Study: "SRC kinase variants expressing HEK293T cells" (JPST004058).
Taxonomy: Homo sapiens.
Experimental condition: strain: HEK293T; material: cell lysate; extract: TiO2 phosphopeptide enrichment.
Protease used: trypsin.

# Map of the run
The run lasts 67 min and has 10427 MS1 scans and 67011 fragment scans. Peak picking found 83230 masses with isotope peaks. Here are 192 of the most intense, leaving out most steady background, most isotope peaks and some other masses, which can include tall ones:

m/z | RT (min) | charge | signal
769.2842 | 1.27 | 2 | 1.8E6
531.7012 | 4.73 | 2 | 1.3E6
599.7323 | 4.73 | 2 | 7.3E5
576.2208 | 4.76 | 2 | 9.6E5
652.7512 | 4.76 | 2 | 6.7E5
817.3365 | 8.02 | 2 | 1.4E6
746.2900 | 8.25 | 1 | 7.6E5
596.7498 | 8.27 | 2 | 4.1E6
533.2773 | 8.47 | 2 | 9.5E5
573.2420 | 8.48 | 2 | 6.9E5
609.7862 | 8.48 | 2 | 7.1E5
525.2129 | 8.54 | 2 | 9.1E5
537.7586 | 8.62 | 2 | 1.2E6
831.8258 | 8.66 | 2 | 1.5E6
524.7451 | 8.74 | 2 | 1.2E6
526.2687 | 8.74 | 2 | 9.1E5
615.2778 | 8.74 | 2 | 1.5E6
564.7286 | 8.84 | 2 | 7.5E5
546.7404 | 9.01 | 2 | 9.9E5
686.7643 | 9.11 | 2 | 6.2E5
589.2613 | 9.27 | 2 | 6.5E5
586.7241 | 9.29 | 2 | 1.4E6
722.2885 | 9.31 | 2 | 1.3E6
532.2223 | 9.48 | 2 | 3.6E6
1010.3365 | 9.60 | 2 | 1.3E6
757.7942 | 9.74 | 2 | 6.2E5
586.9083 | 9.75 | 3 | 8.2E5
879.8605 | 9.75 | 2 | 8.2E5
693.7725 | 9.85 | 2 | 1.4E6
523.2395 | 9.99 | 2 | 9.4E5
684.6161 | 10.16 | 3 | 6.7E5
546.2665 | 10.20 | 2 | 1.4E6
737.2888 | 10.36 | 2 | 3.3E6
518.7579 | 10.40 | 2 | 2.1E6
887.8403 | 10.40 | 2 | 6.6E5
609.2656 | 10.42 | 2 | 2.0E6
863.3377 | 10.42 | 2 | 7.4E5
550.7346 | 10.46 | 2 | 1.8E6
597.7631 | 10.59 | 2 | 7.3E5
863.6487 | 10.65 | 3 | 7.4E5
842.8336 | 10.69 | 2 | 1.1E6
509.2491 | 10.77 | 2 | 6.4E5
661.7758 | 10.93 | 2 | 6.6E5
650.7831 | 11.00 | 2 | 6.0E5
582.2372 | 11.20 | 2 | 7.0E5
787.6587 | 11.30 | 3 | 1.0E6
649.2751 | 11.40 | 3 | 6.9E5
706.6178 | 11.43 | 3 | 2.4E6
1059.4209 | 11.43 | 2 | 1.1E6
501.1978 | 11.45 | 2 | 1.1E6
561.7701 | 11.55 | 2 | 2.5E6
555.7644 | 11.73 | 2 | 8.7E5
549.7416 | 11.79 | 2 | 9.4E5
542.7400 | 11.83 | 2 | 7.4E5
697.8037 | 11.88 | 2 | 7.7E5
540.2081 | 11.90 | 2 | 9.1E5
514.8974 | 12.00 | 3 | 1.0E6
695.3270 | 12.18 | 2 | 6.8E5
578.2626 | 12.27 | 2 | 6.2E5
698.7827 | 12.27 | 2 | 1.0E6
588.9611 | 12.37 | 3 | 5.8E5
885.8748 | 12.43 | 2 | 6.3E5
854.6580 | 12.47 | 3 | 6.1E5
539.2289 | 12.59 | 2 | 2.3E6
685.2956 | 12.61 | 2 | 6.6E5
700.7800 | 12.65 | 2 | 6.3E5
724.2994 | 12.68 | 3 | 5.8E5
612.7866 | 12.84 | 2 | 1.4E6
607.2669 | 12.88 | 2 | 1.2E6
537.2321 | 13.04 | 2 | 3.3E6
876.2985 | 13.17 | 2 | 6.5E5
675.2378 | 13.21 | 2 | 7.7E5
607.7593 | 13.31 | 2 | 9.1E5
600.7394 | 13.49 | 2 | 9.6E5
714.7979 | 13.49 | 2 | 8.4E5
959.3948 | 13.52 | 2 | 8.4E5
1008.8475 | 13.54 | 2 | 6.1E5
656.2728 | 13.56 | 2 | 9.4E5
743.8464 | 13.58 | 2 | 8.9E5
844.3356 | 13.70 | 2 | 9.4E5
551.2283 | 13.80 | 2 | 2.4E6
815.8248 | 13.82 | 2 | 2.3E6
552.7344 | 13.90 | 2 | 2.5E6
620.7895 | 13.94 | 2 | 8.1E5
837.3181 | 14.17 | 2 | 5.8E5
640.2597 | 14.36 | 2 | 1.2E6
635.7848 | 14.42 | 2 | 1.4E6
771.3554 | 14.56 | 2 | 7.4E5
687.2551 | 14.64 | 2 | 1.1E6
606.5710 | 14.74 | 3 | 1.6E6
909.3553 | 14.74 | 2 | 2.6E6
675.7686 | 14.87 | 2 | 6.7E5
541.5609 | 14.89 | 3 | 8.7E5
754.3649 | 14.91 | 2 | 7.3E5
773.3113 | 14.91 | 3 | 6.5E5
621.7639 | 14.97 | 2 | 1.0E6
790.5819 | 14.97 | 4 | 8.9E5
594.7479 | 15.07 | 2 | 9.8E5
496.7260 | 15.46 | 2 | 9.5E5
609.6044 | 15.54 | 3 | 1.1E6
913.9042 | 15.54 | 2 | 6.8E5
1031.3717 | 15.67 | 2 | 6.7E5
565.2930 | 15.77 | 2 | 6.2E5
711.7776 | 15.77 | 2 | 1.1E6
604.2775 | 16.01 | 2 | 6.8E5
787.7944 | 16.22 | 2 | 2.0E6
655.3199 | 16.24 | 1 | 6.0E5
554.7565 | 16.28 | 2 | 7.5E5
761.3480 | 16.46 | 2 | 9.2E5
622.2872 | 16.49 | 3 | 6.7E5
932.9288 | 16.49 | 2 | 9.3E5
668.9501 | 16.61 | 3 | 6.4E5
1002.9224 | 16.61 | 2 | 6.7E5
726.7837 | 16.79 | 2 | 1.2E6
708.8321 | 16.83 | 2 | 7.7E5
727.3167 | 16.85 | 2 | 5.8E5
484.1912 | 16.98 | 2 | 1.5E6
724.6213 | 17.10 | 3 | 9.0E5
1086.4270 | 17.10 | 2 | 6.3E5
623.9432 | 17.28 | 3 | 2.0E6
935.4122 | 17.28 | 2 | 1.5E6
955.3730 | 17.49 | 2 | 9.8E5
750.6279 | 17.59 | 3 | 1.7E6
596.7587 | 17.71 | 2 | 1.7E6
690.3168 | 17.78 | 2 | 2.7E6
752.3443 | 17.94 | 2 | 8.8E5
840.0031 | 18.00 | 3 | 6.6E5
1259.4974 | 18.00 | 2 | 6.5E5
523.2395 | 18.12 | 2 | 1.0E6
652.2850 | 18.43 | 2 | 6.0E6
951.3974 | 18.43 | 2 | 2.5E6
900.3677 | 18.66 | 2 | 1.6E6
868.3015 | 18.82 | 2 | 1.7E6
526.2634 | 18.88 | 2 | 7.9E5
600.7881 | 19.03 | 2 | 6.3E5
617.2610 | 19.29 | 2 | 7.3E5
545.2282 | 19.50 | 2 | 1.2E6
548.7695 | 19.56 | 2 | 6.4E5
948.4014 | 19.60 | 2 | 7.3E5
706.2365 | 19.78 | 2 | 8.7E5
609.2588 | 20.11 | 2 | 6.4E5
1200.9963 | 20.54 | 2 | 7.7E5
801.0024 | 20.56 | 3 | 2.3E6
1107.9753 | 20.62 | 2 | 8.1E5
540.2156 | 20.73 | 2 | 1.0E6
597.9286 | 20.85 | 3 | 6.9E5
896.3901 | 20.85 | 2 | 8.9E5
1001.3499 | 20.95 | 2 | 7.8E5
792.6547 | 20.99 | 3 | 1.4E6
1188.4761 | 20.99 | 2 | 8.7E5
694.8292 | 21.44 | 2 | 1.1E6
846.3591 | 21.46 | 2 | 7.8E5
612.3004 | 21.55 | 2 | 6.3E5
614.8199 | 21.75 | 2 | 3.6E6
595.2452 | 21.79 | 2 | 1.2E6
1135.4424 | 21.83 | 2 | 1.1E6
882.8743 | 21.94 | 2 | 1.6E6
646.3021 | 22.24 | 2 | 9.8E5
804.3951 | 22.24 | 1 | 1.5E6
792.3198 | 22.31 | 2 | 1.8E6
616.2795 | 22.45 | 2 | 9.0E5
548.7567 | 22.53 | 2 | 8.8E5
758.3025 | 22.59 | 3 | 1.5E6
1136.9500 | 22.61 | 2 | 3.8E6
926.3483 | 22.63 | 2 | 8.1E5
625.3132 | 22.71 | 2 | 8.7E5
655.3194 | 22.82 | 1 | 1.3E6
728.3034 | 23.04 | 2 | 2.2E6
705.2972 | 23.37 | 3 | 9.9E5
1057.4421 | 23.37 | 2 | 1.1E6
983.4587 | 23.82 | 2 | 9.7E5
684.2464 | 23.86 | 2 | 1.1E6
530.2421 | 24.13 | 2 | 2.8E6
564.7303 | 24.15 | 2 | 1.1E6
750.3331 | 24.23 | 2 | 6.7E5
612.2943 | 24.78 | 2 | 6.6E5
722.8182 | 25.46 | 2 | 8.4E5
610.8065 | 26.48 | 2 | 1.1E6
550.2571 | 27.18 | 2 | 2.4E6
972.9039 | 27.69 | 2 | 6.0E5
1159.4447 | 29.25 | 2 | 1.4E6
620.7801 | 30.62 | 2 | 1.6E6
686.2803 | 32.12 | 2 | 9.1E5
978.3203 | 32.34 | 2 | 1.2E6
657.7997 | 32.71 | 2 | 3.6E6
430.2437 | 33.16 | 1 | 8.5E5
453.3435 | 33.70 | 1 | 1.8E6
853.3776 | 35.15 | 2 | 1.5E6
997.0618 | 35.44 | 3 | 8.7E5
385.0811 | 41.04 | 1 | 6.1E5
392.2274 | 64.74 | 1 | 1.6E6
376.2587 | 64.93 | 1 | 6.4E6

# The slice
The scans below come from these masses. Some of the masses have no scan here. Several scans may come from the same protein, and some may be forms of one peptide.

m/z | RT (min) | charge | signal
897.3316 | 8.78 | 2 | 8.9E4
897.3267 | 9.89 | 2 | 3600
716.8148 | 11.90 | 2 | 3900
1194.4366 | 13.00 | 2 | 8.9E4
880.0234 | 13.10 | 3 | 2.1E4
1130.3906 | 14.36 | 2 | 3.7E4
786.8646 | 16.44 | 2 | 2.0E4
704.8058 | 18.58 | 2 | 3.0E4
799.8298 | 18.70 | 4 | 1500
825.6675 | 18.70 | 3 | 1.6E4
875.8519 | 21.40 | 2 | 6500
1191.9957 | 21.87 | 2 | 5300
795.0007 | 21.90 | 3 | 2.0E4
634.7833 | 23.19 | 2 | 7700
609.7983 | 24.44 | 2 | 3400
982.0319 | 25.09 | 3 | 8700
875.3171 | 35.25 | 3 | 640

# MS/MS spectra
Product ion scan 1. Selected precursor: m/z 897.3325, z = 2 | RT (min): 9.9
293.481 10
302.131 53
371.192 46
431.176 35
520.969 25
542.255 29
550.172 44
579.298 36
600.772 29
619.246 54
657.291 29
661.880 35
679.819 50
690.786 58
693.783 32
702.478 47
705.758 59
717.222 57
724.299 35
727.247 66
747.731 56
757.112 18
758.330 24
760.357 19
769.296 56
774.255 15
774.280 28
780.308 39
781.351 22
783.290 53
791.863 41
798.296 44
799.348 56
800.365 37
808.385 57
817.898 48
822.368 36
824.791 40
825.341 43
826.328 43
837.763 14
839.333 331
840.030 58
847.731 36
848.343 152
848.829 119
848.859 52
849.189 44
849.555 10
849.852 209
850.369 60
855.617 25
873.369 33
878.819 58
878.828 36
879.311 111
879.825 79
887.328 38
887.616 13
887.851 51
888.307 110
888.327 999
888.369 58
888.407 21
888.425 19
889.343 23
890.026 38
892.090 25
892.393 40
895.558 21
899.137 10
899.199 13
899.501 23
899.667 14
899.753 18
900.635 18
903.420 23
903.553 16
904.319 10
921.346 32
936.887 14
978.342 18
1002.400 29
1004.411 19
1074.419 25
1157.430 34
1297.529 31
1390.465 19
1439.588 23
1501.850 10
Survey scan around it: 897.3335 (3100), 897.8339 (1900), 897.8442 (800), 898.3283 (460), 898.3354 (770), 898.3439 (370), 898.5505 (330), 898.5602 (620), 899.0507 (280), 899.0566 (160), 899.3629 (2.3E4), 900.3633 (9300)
Top hit: ETS[Phospho]VS[Phospho]KEDTDHEEK - 0.45; ET[Phospho]SVS[Phospho]KEDTDHEEK - 0.30; ET[Phospho]S[Phospho]VSKEDTDHEEK - 0.15
Localization is not certain.
Source protein: PC4 and SFRS1-interacting protein (PSIP1, O75475)
Marked peaks under the best match: 888.327 [prec-H2O++]; 848.343 [prec-H3PO4++]; 873.369 [y7]; 542.255 [y4]; 657.291 [y5]; 1002.400 [y8]; 758.330 [y6]; 774.255 [b6-H2O]

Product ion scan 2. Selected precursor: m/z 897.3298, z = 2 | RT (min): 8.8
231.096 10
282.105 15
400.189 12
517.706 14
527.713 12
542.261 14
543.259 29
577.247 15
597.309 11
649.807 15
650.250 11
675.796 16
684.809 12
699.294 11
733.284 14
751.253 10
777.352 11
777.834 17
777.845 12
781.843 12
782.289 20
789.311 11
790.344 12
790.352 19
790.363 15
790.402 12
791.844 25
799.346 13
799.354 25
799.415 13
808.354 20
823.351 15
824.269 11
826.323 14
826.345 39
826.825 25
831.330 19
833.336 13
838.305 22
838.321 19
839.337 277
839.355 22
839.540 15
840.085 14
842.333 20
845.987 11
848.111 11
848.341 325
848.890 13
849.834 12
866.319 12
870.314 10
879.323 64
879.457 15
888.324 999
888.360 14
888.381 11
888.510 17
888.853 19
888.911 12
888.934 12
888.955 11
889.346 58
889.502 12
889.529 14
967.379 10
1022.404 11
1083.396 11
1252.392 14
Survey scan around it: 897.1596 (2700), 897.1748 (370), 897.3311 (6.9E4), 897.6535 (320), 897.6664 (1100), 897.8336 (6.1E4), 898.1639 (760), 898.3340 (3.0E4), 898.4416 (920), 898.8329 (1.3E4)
Top hit: ETS[Phospho]VSKEDT[Phospho]DHEEK - 0.45; ETS[Phospho]VS[Phospho]KEDTDHEEK - 0.40; ETSVS[Phospho]KEDT[Phospho]DHEEK - 0.05
Localization is not certain.
Source protein: PC4 and SFRS1-interacting protein (PSIP1, O75475)
Marked peaks under the best match: 888.324 [prec-H2O++]; 848.341 [prec-H3PO4++]; 838.305 [y6]; 782.289 [y12++]; 649.807 [y11-H3PO4++]; 1252.392 [b10]; 542.261 [y4]; 733.284 [y12-H3PO4++]; 824.269 [b13++]; 751.253 [b12-NH3++]; 231.096 [b2]

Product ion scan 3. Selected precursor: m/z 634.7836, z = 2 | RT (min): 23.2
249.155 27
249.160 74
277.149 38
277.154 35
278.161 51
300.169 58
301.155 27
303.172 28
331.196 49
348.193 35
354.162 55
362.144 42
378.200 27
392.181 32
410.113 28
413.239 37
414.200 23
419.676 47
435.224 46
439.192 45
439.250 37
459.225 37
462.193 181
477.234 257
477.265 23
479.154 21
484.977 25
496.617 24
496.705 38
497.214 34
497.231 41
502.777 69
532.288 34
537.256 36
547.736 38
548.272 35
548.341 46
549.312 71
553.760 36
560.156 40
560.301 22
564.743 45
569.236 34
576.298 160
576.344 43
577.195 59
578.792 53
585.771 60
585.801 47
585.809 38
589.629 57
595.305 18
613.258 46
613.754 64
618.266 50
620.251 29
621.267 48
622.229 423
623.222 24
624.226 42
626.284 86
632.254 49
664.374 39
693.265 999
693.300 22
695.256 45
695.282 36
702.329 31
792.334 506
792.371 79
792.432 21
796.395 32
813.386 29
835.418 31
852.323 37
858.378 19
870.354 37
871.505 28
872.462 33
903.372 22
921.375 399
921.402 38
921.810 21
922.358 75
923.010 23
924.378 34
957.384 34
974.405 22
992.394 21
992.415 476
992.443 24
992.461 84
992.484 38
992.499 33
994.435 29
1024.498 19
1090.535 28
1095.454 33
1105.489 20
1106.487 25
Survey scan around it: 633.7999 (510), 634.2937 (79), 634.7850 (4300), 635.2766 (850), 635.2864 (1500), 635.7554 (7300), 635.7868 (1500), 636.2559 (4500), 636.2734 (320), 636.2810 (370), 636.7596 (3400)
Top hit: YLAEVAC[Carbamidomethyl]GDDR - 0.99
Source protein: 14-3-3 protein theta (YWHAQ, P27348)
Marked peaks: 693.265 [y6]; 792.334 [y7]; 992.415 [y9]; 622.229 [y5]; 921.375 [y8]; 477.234 [b4]; 462.193 [y4]; 576.298 [b5]; 249.160 [a2]; 496.705 [y9++]; 459.225 [b4-H2O]; 413.239 [int. LAEV]; 277.154 [b2]; 348.193 [b3]; 1106.487 [y10 13C]; 974.405 [y9-H2O]; 903.372 [y8-H2O]; 1105.489 [y10]

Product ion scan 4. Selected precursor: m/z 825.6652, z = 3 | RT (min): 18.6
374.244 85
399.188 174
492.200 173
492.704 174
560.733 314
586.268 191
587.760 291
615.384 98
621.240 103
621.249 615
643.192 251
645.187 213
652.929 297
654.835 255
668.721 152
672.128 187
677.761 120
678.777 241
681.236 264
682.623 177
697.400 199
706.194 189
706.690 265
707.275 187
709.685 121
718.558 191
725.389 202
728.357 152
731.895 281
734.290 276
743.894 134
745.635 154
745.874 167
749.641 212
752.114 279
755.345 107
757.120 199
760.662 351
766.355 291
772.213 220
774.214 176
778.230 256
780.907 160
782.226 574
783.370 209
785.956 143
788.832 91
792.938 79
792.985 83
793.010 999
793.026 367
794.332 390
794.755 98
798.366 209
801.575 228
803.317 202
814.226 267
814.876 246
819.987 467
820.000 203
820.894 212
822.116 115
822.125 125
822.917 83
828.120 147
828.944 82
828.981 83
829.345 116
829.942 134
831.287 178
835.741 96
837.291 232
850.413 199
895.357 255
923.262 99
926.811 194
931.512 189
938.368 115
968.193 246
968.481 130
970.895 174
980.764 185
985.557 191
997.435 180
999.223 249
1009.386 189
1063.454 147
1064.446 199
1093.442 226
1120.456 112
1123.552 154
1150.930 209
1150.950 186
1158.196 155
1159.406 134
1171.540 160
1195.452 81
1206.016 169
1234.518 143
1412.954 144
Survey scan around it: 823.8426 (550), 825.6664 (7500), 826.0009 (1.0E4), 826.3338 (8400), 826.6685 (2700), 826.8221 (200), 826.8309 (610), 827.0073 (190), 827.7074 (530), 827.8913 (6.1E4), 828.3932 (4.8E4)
Top hit: RTEARSS[Phospho]DEENGPPSS[Phospho]PDLDR - 0.30; RTEARS[Phospho]SDEENGPPSS[Phospho]PDLDR - 0.25; RT[Phospho]EARSSDEENGPPSS[Phospho]PDLDR - 0.15; RTEARSS[Phospho]DEENGPPS[Phospho]SPDLDR - 0.05
Localization is not certain.
Source protein: Proline-rich AKT1 substrate 1 (AKT1S1, Q96B36), if the peptide is right
Marked peaks under the best match: 793.010 [prec-H3PO4+++]; 819.987 [prec-NH3+++]; 560.733 [y10++]; 1093.442 [b19++]; 798.366 [b15-H3PO4++]; 1150.930 [b20++]; 1009.386 [y17++]; 492.704 [b8++ 13C]; 492.200 [b8++]; 1063.454 [y9]; 1234.518 [y11]; 1120.456 [y10]; 621.240 [b10++]

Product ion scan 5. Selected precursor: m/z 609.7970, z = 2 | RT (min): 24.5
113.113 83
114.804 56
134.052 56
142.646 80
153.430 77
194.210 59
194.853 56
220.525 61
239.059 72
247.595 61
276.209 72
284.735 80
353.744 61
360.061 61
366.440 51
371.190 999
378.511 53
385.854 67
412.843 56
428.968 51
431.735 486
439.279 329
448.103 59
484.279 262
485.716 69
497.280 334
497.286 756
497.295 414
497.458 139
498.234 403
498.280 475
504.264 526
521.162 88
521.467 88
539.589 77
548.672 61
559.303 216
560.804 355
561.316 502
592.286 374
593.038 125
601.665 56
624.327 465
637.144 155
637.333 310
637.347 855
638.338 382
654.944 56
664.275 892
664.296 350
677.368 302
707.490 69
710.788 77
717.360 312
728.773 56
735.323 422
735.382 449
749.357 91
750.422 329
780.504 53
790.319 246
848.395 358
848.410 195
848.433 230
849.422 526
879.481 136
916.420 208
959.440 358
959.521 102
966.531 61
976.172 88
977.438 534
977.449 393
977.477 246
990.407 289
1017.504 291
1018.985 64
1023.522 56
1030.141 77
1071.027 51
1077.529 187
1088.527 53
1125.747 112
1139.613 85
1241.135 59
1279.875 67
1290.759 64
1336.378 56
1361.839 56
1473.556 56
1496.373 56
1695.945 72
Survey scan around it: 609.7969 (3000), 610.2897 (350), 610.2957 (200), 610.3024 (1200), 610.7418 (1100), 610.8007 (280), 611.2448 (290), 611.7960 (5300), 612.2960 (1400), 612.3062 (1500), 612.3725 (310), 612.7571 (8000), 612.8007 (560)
Top hit: LQELAS[Phospho]PPAGR - 0.99
Source protein: MICAL-like protein 1 (MICALL1, Q8N3F8)
Marked peaks: 371.190 [b3]; 664.275 [y6]; 637.347 [y7-H3PO4]; 504.264 [y10-H3PO4++]; 624.327 [b6-H3PO4]; 735.323 [y7]; 977.449 [y9]; 848.395 [y8]; 959.440 [y9-H2O]; 560.804 [prec-H3PO4++]; 497.280 [y5]; 750.422 [y8-H3PO4]; 484.279 [b4]; 916.420 [b8]; 879.481 [y9-H3PO4]

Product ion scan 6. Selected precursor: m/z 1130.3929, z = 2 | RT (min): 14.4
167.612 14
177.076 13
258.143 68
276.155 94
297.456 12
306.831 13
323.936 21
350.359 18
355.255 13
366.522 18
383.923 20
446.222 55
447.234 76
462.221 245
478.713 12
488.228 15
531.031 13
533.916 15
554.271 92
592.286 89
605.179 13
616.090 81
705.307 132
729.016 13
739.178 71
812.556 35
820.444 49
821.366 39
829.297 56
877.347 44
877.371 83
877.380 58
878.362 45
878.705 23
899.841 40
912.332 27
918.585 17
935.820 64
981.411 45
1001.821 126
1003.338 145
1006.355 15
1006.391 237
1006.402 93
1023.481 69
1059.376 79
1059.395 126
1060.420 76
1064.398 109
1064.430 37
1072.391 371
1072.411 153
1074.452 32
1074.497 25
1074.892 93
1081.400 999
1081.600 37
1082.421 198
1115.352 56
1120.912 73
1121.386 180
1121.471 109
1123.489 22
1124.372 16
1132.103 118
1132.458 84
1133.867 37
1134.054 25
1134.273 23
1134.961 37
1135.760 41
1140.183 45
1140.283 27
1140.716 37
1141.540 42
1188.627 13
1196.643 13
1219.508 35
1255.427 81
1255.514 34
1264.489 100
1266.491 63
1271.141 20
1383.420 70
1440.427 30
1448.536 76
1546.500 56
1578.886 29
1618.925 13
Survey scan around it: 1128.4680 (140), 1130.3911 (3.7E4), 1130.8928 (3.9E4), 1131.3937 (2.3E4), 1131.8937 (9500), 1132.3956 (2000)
Top hit: TGVTSTS[Phospho]DS[Phospho]EEEGDDQEGEK - 0.35; TGVTST[Phospho]SDS[Phospho]EEEGDDQEGEK - 0.25; TGVTS[Phospho]TSDS[Phospho]EEEGDDQEGEK - 0.25; TGVT[Phospho]STSDS[Phospho]EEEGDDQEGEK - 0.10
Localization is not certain.
Source protein: PC4 and SFRS1-interacting protein (PSIP1, O75475)
Marked peaks under the best match: 1081.400 [prec-H3PO4++]; 462.221 [y4]; 1006.391 [y9]; 1121.386 [prec-H2O++]; 705.307 [y6]; 1001.821 [y17++]; 1264.489 [y11]; 276.155 [y2]; 1448.536 [y13-H3PO4]; 1383.420 [b12]; 258.143 [b3]; 829.297 [b8]; 1546.500 [y13]; 446.222 [b5]; 877.347 [y8]; 1440.427 [b13]

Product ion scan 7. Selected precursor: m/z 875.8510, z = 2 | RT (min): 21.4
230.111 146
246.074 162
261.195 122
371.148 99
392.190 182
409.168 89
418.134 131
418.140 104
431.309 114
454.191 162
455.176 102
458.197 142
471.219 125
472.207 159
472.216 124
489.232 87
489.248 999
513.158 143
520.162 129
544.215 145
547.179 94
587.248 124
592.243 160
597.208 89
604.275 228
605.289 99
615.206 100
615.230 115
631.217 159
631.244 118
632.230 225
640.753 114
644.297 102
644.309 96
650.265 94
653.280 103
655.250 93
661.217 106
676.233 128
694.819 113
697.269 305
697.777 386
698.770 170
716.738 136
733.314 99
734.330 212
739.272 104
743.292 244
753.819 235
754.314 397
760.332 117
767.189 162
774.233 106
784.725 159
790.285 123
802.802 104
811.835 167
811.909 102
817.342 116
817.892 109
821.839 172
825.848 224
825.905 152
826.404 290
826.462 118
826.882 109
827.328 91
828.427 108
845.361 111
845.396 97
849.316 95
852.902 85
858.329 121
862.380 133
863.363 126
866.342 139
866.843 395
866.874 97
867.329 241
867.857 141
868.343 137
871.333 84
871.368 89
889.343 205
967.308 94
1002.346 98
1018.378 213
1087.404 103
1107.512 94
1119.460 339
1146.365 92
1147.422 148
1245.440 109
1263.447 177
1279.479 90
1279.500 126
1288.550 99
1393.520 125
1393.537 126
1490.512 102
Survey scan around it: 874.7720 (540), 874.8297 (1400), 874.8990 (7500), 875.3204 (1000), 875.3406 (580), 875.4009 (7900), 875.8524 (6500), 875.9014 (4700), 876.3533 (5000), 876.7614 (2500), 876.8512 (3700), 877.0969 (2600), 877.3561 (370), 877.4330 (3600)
Top hit: EDLNC[Carbamidomethyl]QEEEDPMNK - 0.99
Source protein: Eukaryotic translation initiation factor 3 subunit G (EIF3G, O75821)
Marked peaks: 489.248 [y4]; 754.314 [y12++ 13C]; 866.843 [prec-H2O++]; 1119.460 [y9]; 697.269 [y11++]; 867.329 [prec-NH3++]; 753.819 [y12++]; 604.275 [y5]; 632.230 [b5]; 1018.378 [b8]; 889.343 [b7]; 392.190 [y3]; 454.191 [b4-H2O]; 472.207 [b4]; 1147.422 [b9]; 1279.500 [y10]; 1393.537 [y11]; 472.216 [y4-NH3]; 587.248 [y5-NH3]; 631.244 [y10-H2O++]; 1245.440 [b10-NH3]; 418.140 [int. C[Carbamidomethyl]QE]; 802.802 [y13-NH3++]; 455.176 [b4-NH3]; 1490.512 [b12]; 615.206 [b5-NH3]; 733.314 [y6]; 547.179 [int. C[Carbamidomethyl]QEE]; 871.333 [b7-H2O]

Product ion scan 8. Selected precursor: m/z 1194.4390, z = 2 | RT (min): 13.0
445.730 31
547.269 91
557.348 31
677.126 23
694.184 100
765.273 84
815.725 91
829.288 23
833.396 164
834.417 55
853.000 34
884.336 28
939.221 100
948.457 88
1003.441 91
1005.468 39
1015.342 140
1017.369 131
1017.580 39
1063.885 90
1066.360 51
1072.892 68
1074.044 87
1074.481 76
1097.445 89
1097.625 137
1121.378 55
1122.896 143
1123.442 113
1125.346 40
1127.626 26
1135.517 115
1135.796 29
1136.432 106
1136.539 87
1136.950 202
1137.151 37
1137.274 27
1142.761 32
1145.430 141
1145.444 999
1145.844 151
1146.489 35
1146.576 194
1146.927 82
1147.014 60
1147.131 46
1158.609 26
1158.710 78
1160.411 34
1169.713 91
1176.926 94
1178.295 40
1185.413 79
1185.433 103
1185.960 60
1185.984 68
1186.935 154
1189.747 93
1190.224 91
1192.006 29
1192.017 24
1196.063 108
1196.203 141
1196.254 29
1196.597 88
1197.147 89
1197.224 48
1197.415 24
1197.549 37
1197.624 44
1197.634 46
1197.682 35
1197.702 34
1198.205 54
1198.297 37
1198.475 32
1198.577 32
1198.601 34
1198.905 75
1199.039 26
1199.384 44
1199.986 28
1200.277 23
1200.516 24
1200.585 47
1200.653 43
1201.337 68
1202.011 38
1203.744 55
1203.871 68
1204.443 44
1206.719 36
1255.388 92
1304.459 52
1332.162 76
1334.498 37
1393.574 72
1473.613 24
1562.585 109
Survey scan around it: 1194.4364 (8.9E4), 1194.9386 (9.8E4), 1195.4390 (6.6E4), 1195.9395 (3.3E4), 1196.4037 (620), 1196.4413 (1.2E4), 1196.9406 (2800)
Top hit: TGVTSTS[Phospho]DS[Phospho]EEEGDDQEGEKK - 0.55; T[Phospho]GVTSTSDS[Phospho]EEEGDDQEGEKK - 0.10; TGVTS[Phospho]TSDS[Phospho]EEEGDDQEGEKK - 0.10
Localization is not certain.
Source protein: PC4 and SFRS1-interacting protein (PSIP1, O75475), if the peptide is right
Marked peaks under the best match: 1145.444 [prec-H3PO4++]; 833.396 [y7]; 1015.342 [y17++]; 1185.433 [prec-H2O++]; 547.269 [b6]; 1121.378 [b20++]; 1125.346 [b10]; 829.288 [b8]

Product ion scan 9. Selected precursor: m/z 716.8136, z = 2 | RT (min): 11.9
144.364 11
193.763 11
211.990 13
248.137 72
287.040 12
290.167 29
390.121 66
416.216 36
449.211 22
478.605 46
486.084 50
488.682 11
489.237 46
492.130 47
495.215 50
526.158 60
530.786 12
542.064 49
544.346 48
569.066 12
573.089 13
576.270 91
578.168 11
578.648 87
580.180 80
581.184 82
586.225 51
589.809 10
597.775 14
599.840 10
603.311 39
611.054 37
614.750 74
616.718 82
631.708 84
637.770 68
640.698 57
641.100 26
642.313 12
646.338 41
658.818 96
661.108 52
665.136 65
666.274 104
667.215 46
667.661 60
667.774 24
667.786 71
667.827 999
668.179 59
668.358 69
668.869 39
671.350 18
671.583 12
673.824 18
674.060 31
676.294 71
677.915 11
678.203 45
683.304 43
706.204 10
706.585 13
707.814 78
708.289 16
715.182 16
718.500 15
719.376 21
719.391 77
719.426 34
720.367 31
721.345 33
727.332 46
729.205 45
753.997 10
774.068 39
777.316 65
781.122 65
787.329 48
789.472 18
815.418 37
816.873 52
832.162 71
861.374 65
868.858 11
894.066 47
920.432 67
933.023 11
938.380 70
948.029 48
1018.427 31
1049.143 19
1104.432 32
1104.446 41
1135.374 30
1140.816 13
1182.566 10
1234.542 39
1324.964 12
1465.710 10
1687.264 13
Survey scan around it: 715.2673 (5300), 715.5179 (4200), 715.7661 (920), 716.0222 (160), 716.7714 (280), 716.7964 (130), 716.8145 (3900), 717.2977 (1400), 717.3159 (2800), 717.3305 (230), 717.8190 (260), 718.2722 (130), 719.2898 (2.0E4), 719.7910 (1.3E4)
Top hit: KAESTESIGS[Phospho]SEK - 0.45; KAESTESIGSS[Phospho]EK - 0.40; KAESTES[Phospho]IGSSEK - 0.05
Localization is not certain.
Source protein: Regulator of nonsense transcripts 3B (UPF3B, Q9BZI7)
Marked peaks under the best match: 667.827 [prec-H3PO4++]; 707.814 [prec-H2O++]; 787.329 [y7]; 489.237 [y5-H3PO4]; 1104.446 [y10]; 416.216 [b4]; 708.289 [prec-NH3++]

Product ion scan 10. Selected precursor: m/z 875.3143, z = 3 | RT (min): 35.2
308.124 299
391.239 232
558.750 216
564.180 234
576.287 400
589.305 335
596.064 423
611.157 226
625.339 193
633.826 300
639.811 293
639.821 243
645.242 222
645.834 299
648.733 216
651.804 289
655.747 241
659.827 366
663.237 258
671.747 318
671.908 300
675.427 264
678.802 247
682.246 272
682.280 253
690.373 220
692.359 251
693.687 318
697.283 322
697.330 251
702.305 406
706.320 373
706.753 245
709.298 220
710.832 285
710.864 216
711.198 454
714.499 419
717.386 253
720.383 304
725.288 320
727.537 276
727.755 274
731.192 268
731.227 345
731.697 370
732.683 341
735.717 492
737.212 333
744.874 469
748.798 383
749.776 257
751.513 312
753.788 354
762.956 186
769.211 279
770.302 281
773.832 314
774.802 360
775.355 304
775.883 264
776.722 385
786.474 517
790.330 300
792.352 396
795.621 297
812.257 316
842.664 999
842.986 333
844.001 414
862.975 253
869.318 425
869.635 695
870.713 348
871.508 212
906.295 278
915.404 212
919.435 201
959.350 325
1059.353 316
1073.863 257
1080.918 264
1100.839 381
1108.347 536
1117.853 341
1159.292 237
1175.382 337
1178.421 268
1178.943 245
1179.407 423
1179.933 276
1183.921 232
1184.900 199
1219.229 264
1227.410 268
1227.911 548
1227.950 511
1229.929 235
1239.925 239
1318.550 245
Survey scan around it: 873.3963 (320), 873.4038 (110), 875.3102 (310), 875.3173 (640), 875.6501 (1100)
Top hit: AVSGYQS[Phospho]HDDSSDNS[Phospho]EC[Carbamidomethyl]SFPFK - 0.20; AVSGYQSHDDS[Phospho]SDNS[Phospho]EC[Carbamidomethyl]SFPFK - 0.15; AVSGYQS[Phospho]HDDS[Phospho]SDNSEC[Carbamidomethyl]SFPFK - 0.10; AVSGYQS[Phospho]HDDSS[Phospho]DNSEC[Carbamidomethyl]SFPFK - 0.10
Localization is not certain.
Source protein: Zinc finger MYM-type protein 2 (ZMYM2, Q9UBW7), if the peptide is right
Marked peaks under the best match: 842.664 [prec-H3PO4+++]; 869.635 [prec-NH3+++]; 1227.911 [y20++ 13C]; 1108.347 [b19-H2O++]; 1227.950 [y21-H3PO4++]; 869.318 [prec-H2O+++]; 1175.382 [y19-NH3++]; 1178.421 [y9-NH3]; 1227.410 [y20++]; 1073.863 [y17++]; 706.753 [b13-NH3++]; 655.747 [y10++]; 391.239 [y3]; 1183.921 [y19++]; 648.733 [b12-H2O++]; 625.339 [y5]

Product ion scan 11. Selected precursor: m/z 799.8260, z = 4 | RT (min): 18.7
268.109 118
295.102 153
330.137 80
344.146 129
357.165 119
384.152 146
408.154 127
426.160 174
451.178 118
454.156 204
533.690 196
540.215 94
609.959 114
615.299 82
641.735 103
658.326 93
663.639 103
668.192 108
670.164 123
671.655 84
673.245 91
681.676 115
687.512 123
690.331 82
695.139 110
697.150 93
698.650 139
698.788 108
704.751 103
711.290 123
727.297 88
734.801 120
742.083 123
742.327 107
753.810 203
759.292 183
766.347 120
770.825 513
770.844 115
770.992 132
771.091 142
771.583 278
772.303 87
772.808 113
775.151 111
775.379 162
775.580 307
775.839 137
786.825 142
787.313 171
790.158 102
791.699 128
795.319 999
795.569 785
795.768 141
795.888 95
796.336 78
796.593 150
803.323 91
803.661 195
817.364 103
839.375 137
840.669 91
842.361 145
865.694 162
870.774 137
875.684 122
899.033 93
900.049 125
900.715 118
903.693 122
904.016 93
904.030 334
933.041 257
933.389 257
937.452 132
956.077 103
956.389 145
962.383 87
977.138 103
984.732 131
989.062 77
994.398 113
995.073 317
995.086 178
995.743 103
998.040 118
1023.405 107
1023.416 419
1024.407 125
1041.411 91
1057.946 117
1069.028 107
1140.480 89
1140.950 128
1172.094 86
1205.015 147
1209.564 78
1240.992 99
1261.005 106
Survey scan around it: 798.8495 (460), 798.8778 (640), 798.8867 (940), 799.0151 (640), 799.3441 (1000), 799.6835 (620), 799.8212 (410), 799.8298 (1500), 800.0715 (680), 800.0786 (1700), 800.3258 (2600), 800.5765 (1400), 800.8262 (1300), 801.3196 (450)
Top hit: QSNASSDVEVEEKETS[Phospho]VS[Phospho]KEDTDHEEK - 0.45; QSNASSDVEVEEKETS[Phospho]VSKEDT[Phospho]DHEEK - 0.15; QSNASSDVEVEEKETSVS[Phospho]KEDT[Phospho]DHEEK - 0.10; QSNASSDVEVEEKET[Phospho]SVS[Phospho]KEDTDHEEK - 0.05
Localization is not certain.
Source protein: PC4 and SFRS1-interacting protein (PSIP1, O75475), if the peptide is right
Marked peaks under the best match: 795.319 [prec-H2O++++]; 795.569 [prec-NH3++++]; 904.030 [y22+++ 13C]; 803.661 [y19+++ 13C]; 1205.015 [y20-H3PO4++]; 384.152 [b4-NH3]; 956.389 [y24+++]; 344.146 [int. DVE]; 903.693 [y22+++]; 994.398 [y25+++]; 698.788 [y11++]; 1023.405 [y26+++]; 817.364 [b15++]; 673.245 [b7-NH3]; 803.323 [y19+++]; 1041.411 [y17-H3PO4++]; 772.303 [b8-NH3]; 330.137 [b3]

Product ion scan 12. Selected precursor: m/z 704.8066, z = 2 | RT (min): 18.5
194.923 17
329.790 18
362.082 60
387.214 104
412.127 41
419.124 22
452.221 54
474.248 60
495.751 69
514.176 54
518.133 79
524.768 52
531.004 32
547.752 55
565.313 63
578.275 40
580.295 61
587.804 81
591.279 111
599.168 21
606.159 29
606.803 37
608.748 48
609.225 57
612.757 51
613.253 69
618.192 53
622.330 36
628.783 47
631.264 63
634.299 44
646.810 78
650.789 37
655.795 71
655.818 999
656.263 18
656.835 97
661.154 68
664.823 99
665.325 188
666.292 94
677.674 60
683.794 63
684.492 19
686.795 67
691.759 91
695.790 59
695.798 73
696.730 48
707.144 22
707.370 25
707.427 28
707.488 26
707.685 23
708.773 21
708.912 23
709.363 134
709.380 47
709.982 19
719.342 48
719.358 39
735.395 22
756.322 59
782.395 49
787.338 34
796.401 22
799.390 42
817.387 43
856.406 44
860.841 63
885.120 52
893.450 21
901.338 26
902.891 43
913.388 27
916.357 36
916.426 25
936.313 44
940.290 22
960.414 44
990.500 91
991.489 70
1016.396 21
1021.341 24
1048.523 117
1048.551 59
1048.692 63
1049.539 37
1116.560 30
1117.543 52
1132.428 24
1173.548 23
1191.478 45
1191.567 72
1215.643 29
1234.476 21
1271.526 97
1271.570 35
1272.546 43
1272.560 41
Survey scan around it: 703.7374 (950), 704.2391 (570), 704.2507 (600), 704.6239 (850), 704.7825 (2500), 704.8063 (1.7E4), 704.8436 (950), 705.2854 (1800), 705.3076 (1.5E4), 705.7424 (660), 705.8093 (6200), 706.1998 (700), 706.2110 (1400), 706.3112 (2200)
Top hit: HGS[Phospho]GPPSSGGGLYR - 0.99
Source protein: Chromobox protein homolog 8 (CBX8, Q9HC52)
Marked peaks: 655.818 [prec-H3PO4++]; 709.363 [y7]; 1271.526 [y13]; 990.500 [y10]; 695.798 [prec-H2O++]; 495.751 [y10++]; 565.313 [y5]; 362.082 [b3]; 608.748 [b13-H2O++]; 622.330 [y6]; 1116.560 [y12-H3PO4]; 901.338 [b10]; 1173.548 [y13-H3PO4]; 796.401 [y8]; 893.450 [y9]; 1234.476 [b13]

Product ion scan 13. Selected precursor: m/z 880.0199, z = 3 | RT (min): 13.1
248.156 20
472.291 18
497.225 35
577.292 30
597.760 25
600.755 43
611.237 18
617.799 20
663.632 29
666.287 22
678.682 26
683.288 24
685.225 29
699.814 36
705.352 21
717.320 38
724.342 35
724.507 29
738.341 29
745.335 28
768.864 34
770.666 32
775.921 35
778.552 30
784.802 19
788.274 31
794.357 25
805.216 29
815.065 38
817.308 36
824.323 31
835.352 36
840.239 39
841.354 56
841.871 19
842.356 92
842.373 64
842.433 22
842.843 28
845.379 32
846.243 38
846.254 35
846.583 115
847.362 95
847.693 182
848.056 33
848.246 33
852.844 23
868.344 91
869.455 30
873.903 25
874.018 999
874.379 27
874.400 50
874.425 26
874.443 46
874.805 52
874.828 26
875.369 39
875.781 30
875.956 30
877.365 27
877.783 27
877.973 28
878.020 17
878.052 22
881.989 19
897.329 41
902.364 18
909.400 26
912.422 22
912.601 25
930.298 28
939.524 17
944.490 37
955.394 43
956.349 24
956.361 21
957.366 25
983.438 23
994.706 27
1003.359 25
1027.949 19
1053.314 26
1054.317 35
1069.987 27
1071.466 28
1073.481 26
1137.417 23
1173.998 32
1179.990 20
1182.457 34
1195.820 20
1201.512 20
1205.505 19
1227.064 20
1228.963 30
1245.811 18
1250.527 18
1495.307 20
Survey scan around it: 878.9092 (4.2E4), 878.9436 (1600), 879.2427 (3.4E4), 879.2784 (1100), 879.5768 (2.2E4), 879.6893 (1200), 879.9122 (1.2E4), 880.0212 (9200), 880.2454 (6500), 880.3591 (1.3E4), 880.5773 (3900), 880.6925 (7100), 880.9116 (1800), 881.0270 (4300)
Top hit: ETS[Phospho]VSKEDTDHEEKAS[Phospho]NEDVTK - 0.35; ETSVS[Phospho]KEDTDHEEKAS[Phospho]NEDVTK - 0.30; ET[Phospho]SVSKEDTDHEEKAS[Phospho]NEDVTK - 0.15
Localization is not certain.
Source protein: PC4 and SFRS1-interacting protein (PSIP1, O75475), if the peptide is right
Marked peaks under the best match: 874.018 [prec-H2O+++]; 847.693 [prec-H3PO4+++ 13C]; 847.362 [prec-H3PO4+++]; 600.755 [y10++]; 824.323 [b7-NH3]; 1071.466 [y9]; 957.366 [b8 13C]; 1137.417 [b19-H2O++]; 705.352 [y6]; 956.361 [b8]; 248.156 [y2]; 1027.949 [y17++]

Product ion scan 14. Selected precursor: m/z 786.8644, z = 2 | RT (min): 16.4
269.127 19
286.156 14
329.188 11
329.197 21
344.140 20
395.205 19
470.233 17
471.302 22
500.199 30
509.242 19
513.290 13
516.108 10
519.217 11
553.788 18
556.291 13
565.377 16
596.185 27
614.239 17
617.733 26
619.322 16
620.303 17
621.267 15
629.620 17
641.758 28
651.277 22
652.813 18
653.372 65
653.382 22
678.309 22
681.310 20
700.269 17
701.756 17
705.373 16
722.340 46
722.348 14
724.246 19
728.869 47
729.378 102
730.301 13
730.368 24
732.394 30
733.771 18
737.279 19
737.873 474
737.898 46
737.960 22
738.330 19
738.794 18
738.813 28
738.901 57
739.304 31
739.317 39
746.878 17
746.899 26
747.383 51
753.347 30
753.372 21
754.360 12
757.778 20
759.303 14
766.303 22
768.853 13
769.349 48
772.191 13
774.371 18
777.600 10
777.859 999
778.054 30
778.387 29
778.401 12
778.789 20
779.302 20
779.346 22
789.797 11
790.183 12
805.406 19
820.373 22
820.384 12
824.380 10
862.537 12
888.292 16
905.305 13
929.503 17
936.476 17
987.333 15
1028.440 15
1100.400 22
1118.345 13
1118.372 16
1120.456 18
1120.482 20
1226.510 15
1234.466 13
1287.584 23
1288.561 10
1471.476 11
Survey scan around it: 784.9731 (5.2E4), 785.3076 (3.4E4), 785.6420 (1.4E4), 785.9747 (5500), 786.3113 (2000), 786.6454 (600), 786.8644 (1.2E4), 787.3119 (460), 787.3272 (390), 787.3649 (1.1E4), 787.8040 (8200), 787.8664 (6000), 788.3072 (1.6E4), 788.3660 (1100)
Top hit: ERPSGPES[Phospho]PVQGPR - 0.99
Source protein: Histone-lysine N-methyltransferase 2B (KMT2B, Q9UMN6)
Marked peaks: 777.859 [prec-H2O++]; 737.873 [prec-H3PO4++]; 653.372 [y6]; 722.340 [y13++]; 500.199 [b9-H2O++]; 753.347 [b7]; 1287.584 [y12]; 651.277 [b12++]; 820.373 [y7]; 329.197 [y3]; 269.127 [b2-NH3]; 509.242 [b5-H2O]; 470.233 [b4]; 1028.440 [y9-H2O]; 1226.510 [b11-H2O]; 286.156 [b2]

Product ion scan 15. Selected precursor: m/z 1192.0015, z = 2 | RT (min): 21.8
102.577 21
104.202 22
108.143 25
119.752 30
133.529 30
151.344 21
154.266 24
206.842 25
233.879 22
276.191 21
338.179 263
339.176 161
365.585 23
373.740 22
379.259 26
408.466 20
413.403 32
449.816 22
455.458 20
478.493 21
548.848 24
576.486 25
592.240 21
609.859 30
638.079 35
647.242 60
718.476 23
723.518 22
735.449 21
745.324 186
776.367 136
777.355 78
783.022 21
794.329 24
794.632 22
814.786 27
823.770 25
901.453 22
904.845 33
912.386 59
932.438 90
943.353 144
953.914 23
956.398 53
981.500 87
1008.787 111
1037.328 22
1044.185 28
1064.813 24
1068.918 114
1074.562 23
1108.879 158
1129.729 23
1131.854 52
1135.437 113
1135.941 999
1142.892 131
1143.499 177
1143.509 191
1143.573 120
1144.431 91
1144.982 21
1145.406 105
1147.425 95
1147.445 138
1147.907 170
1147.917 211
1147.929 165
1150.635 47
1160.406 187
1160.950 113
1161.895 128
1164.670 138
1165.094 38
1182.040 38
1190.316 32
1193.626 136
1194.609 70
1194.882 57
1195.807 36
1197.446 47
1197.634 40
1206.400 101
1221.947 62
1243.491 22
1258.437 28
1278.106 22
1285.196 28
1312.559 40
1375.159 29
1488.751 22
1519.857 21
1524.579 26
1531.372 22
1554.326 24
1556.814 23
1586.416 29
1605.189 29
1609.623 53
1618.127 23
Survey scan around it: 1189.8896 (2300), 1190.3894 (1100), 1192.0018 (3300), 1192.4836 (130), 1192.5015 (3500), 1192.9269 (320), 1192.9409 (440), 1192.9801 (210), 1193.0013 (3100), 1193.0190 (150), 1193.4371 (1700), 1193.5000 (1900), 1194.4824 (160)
Top hit: SVQEGENPDDGVRGS[Phospho]PPEDYR - 0.90
Source protein: RNA-binding protein 34 (RBM34, P42696)
Marked peaks: 338.179 [y2]; 943.353 [y7]; 776.367 [y6]; 956.398 [b9]; 1312.559 [y11]

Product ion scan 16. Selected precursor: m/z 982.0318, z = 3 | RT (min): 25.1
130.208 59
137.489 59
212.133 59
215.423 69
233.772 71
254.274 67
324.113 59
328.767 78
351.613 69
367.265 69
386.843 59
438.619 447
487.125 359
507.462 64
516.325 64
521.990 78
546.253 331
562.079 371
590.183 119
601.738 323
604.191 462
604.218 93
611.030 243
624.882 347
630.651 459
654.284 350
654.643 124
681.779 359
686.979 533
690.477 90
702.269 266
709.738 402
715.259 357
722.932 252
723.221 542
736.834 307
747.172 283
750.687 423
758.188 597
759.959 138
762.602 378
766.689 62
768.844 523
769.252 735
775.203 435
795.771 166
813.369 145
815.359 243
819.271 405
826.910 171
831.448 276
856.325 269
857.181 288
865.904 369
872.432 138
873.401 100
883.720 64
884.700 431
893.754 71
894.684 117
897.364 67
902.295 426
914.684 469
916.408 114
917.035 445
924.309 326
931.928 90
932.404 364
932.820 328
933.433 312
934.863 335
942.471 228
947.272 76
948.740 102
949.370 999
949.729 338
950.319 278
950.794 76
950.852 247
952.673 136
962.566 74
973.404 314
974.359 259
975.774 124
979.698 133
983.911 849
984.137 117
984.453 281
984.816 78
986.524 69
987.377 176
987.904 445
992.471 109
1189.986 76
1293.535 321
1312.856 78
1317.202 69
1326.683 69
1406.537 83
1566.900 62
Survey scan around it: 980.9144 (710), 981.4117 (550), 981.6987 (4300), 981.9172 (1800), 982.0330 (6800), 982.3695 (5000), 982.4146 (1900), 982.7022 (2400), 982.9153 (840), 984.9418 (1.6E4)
Top hit: not identified

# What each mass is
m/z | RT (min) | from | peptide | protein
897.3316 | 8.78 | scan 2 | ETS[Phospho]VSKEDT[Phospho]DHEEK (site uncertain) | PSIP1
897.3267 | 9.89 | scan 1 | ETS[Phospho]VS[Phospho]KEDTDHEEK (site uncertain) | PSIP1
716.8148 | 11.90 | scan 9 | KAESTESIGS[Phospho]SEK (site uncertain) | UPF3B
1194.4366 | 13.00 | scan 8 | TGVTSTS[Phospho]DS[Phospho]EEEGDDQEGEKK (uncertain) | PSIP1, if the peptide is right
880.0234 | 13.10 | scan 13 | ETS[Phospho]VSKEDTDHEEKAS[Phospho]NEDVTK (only a guess) | PSIP1, if the peptide is right
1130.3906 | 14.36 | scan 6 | TGVTSTS[Phospho]DS[Phospho]EEEGDDQEGEK (site uncertain) | PSIP1
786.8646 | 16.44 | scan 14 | ERPSGPES[Phospho]PVQGPR | KMT2B
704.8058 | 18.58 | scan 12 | HGS[Phospho]GPPSSGGGLYR | CBX8
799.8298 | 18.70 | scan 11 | QSNASSDVEVEEKETS[Phospho]VS[Phospho]KEDTDHEEK (only a guess) | PSIP1, if the peptide is right
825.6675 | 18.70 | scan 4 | RTEARSS[Phospho]DEENGPPSS[Phospho]PDLDR (only a guess) | AKT1S1, if the peptide is right
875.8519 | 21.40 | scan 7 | EDLNC[Carbamidomethyl]QEEEDPMNK | EIF3G
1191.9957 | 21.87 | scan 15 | SVQEGENPDDGVRGS[Phospho]PPEDYR | RBM34
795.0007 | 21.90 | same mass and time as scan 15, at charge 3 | SVQEGENPDDGVRGS[Phospho]PPEDYR | RBM34
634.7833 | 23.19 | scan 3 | YLAEVAC[Carbamidomethyl]GDDR | YWHAQ
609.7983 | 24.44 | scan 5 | LQELAS[Phospho]PPAGR | MICALL1
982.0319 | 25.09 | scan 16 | no label | -
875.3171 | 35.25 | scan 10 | AVSGYQS[Phospho]HDDSSDNS[Phospho]EC[Carbamidomethyl]SFPFK (only a guess) | ZMYM2, if the peptide is right

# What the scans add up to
- Scans 1, 2 and 6: 2 peptides of PC4 and SFRS1-interacting protein (PSIP1, O75475). These scans cover residues 114-127 and 267-286 of its 530 residues. Scans 8, 11 and 13 may belong here too.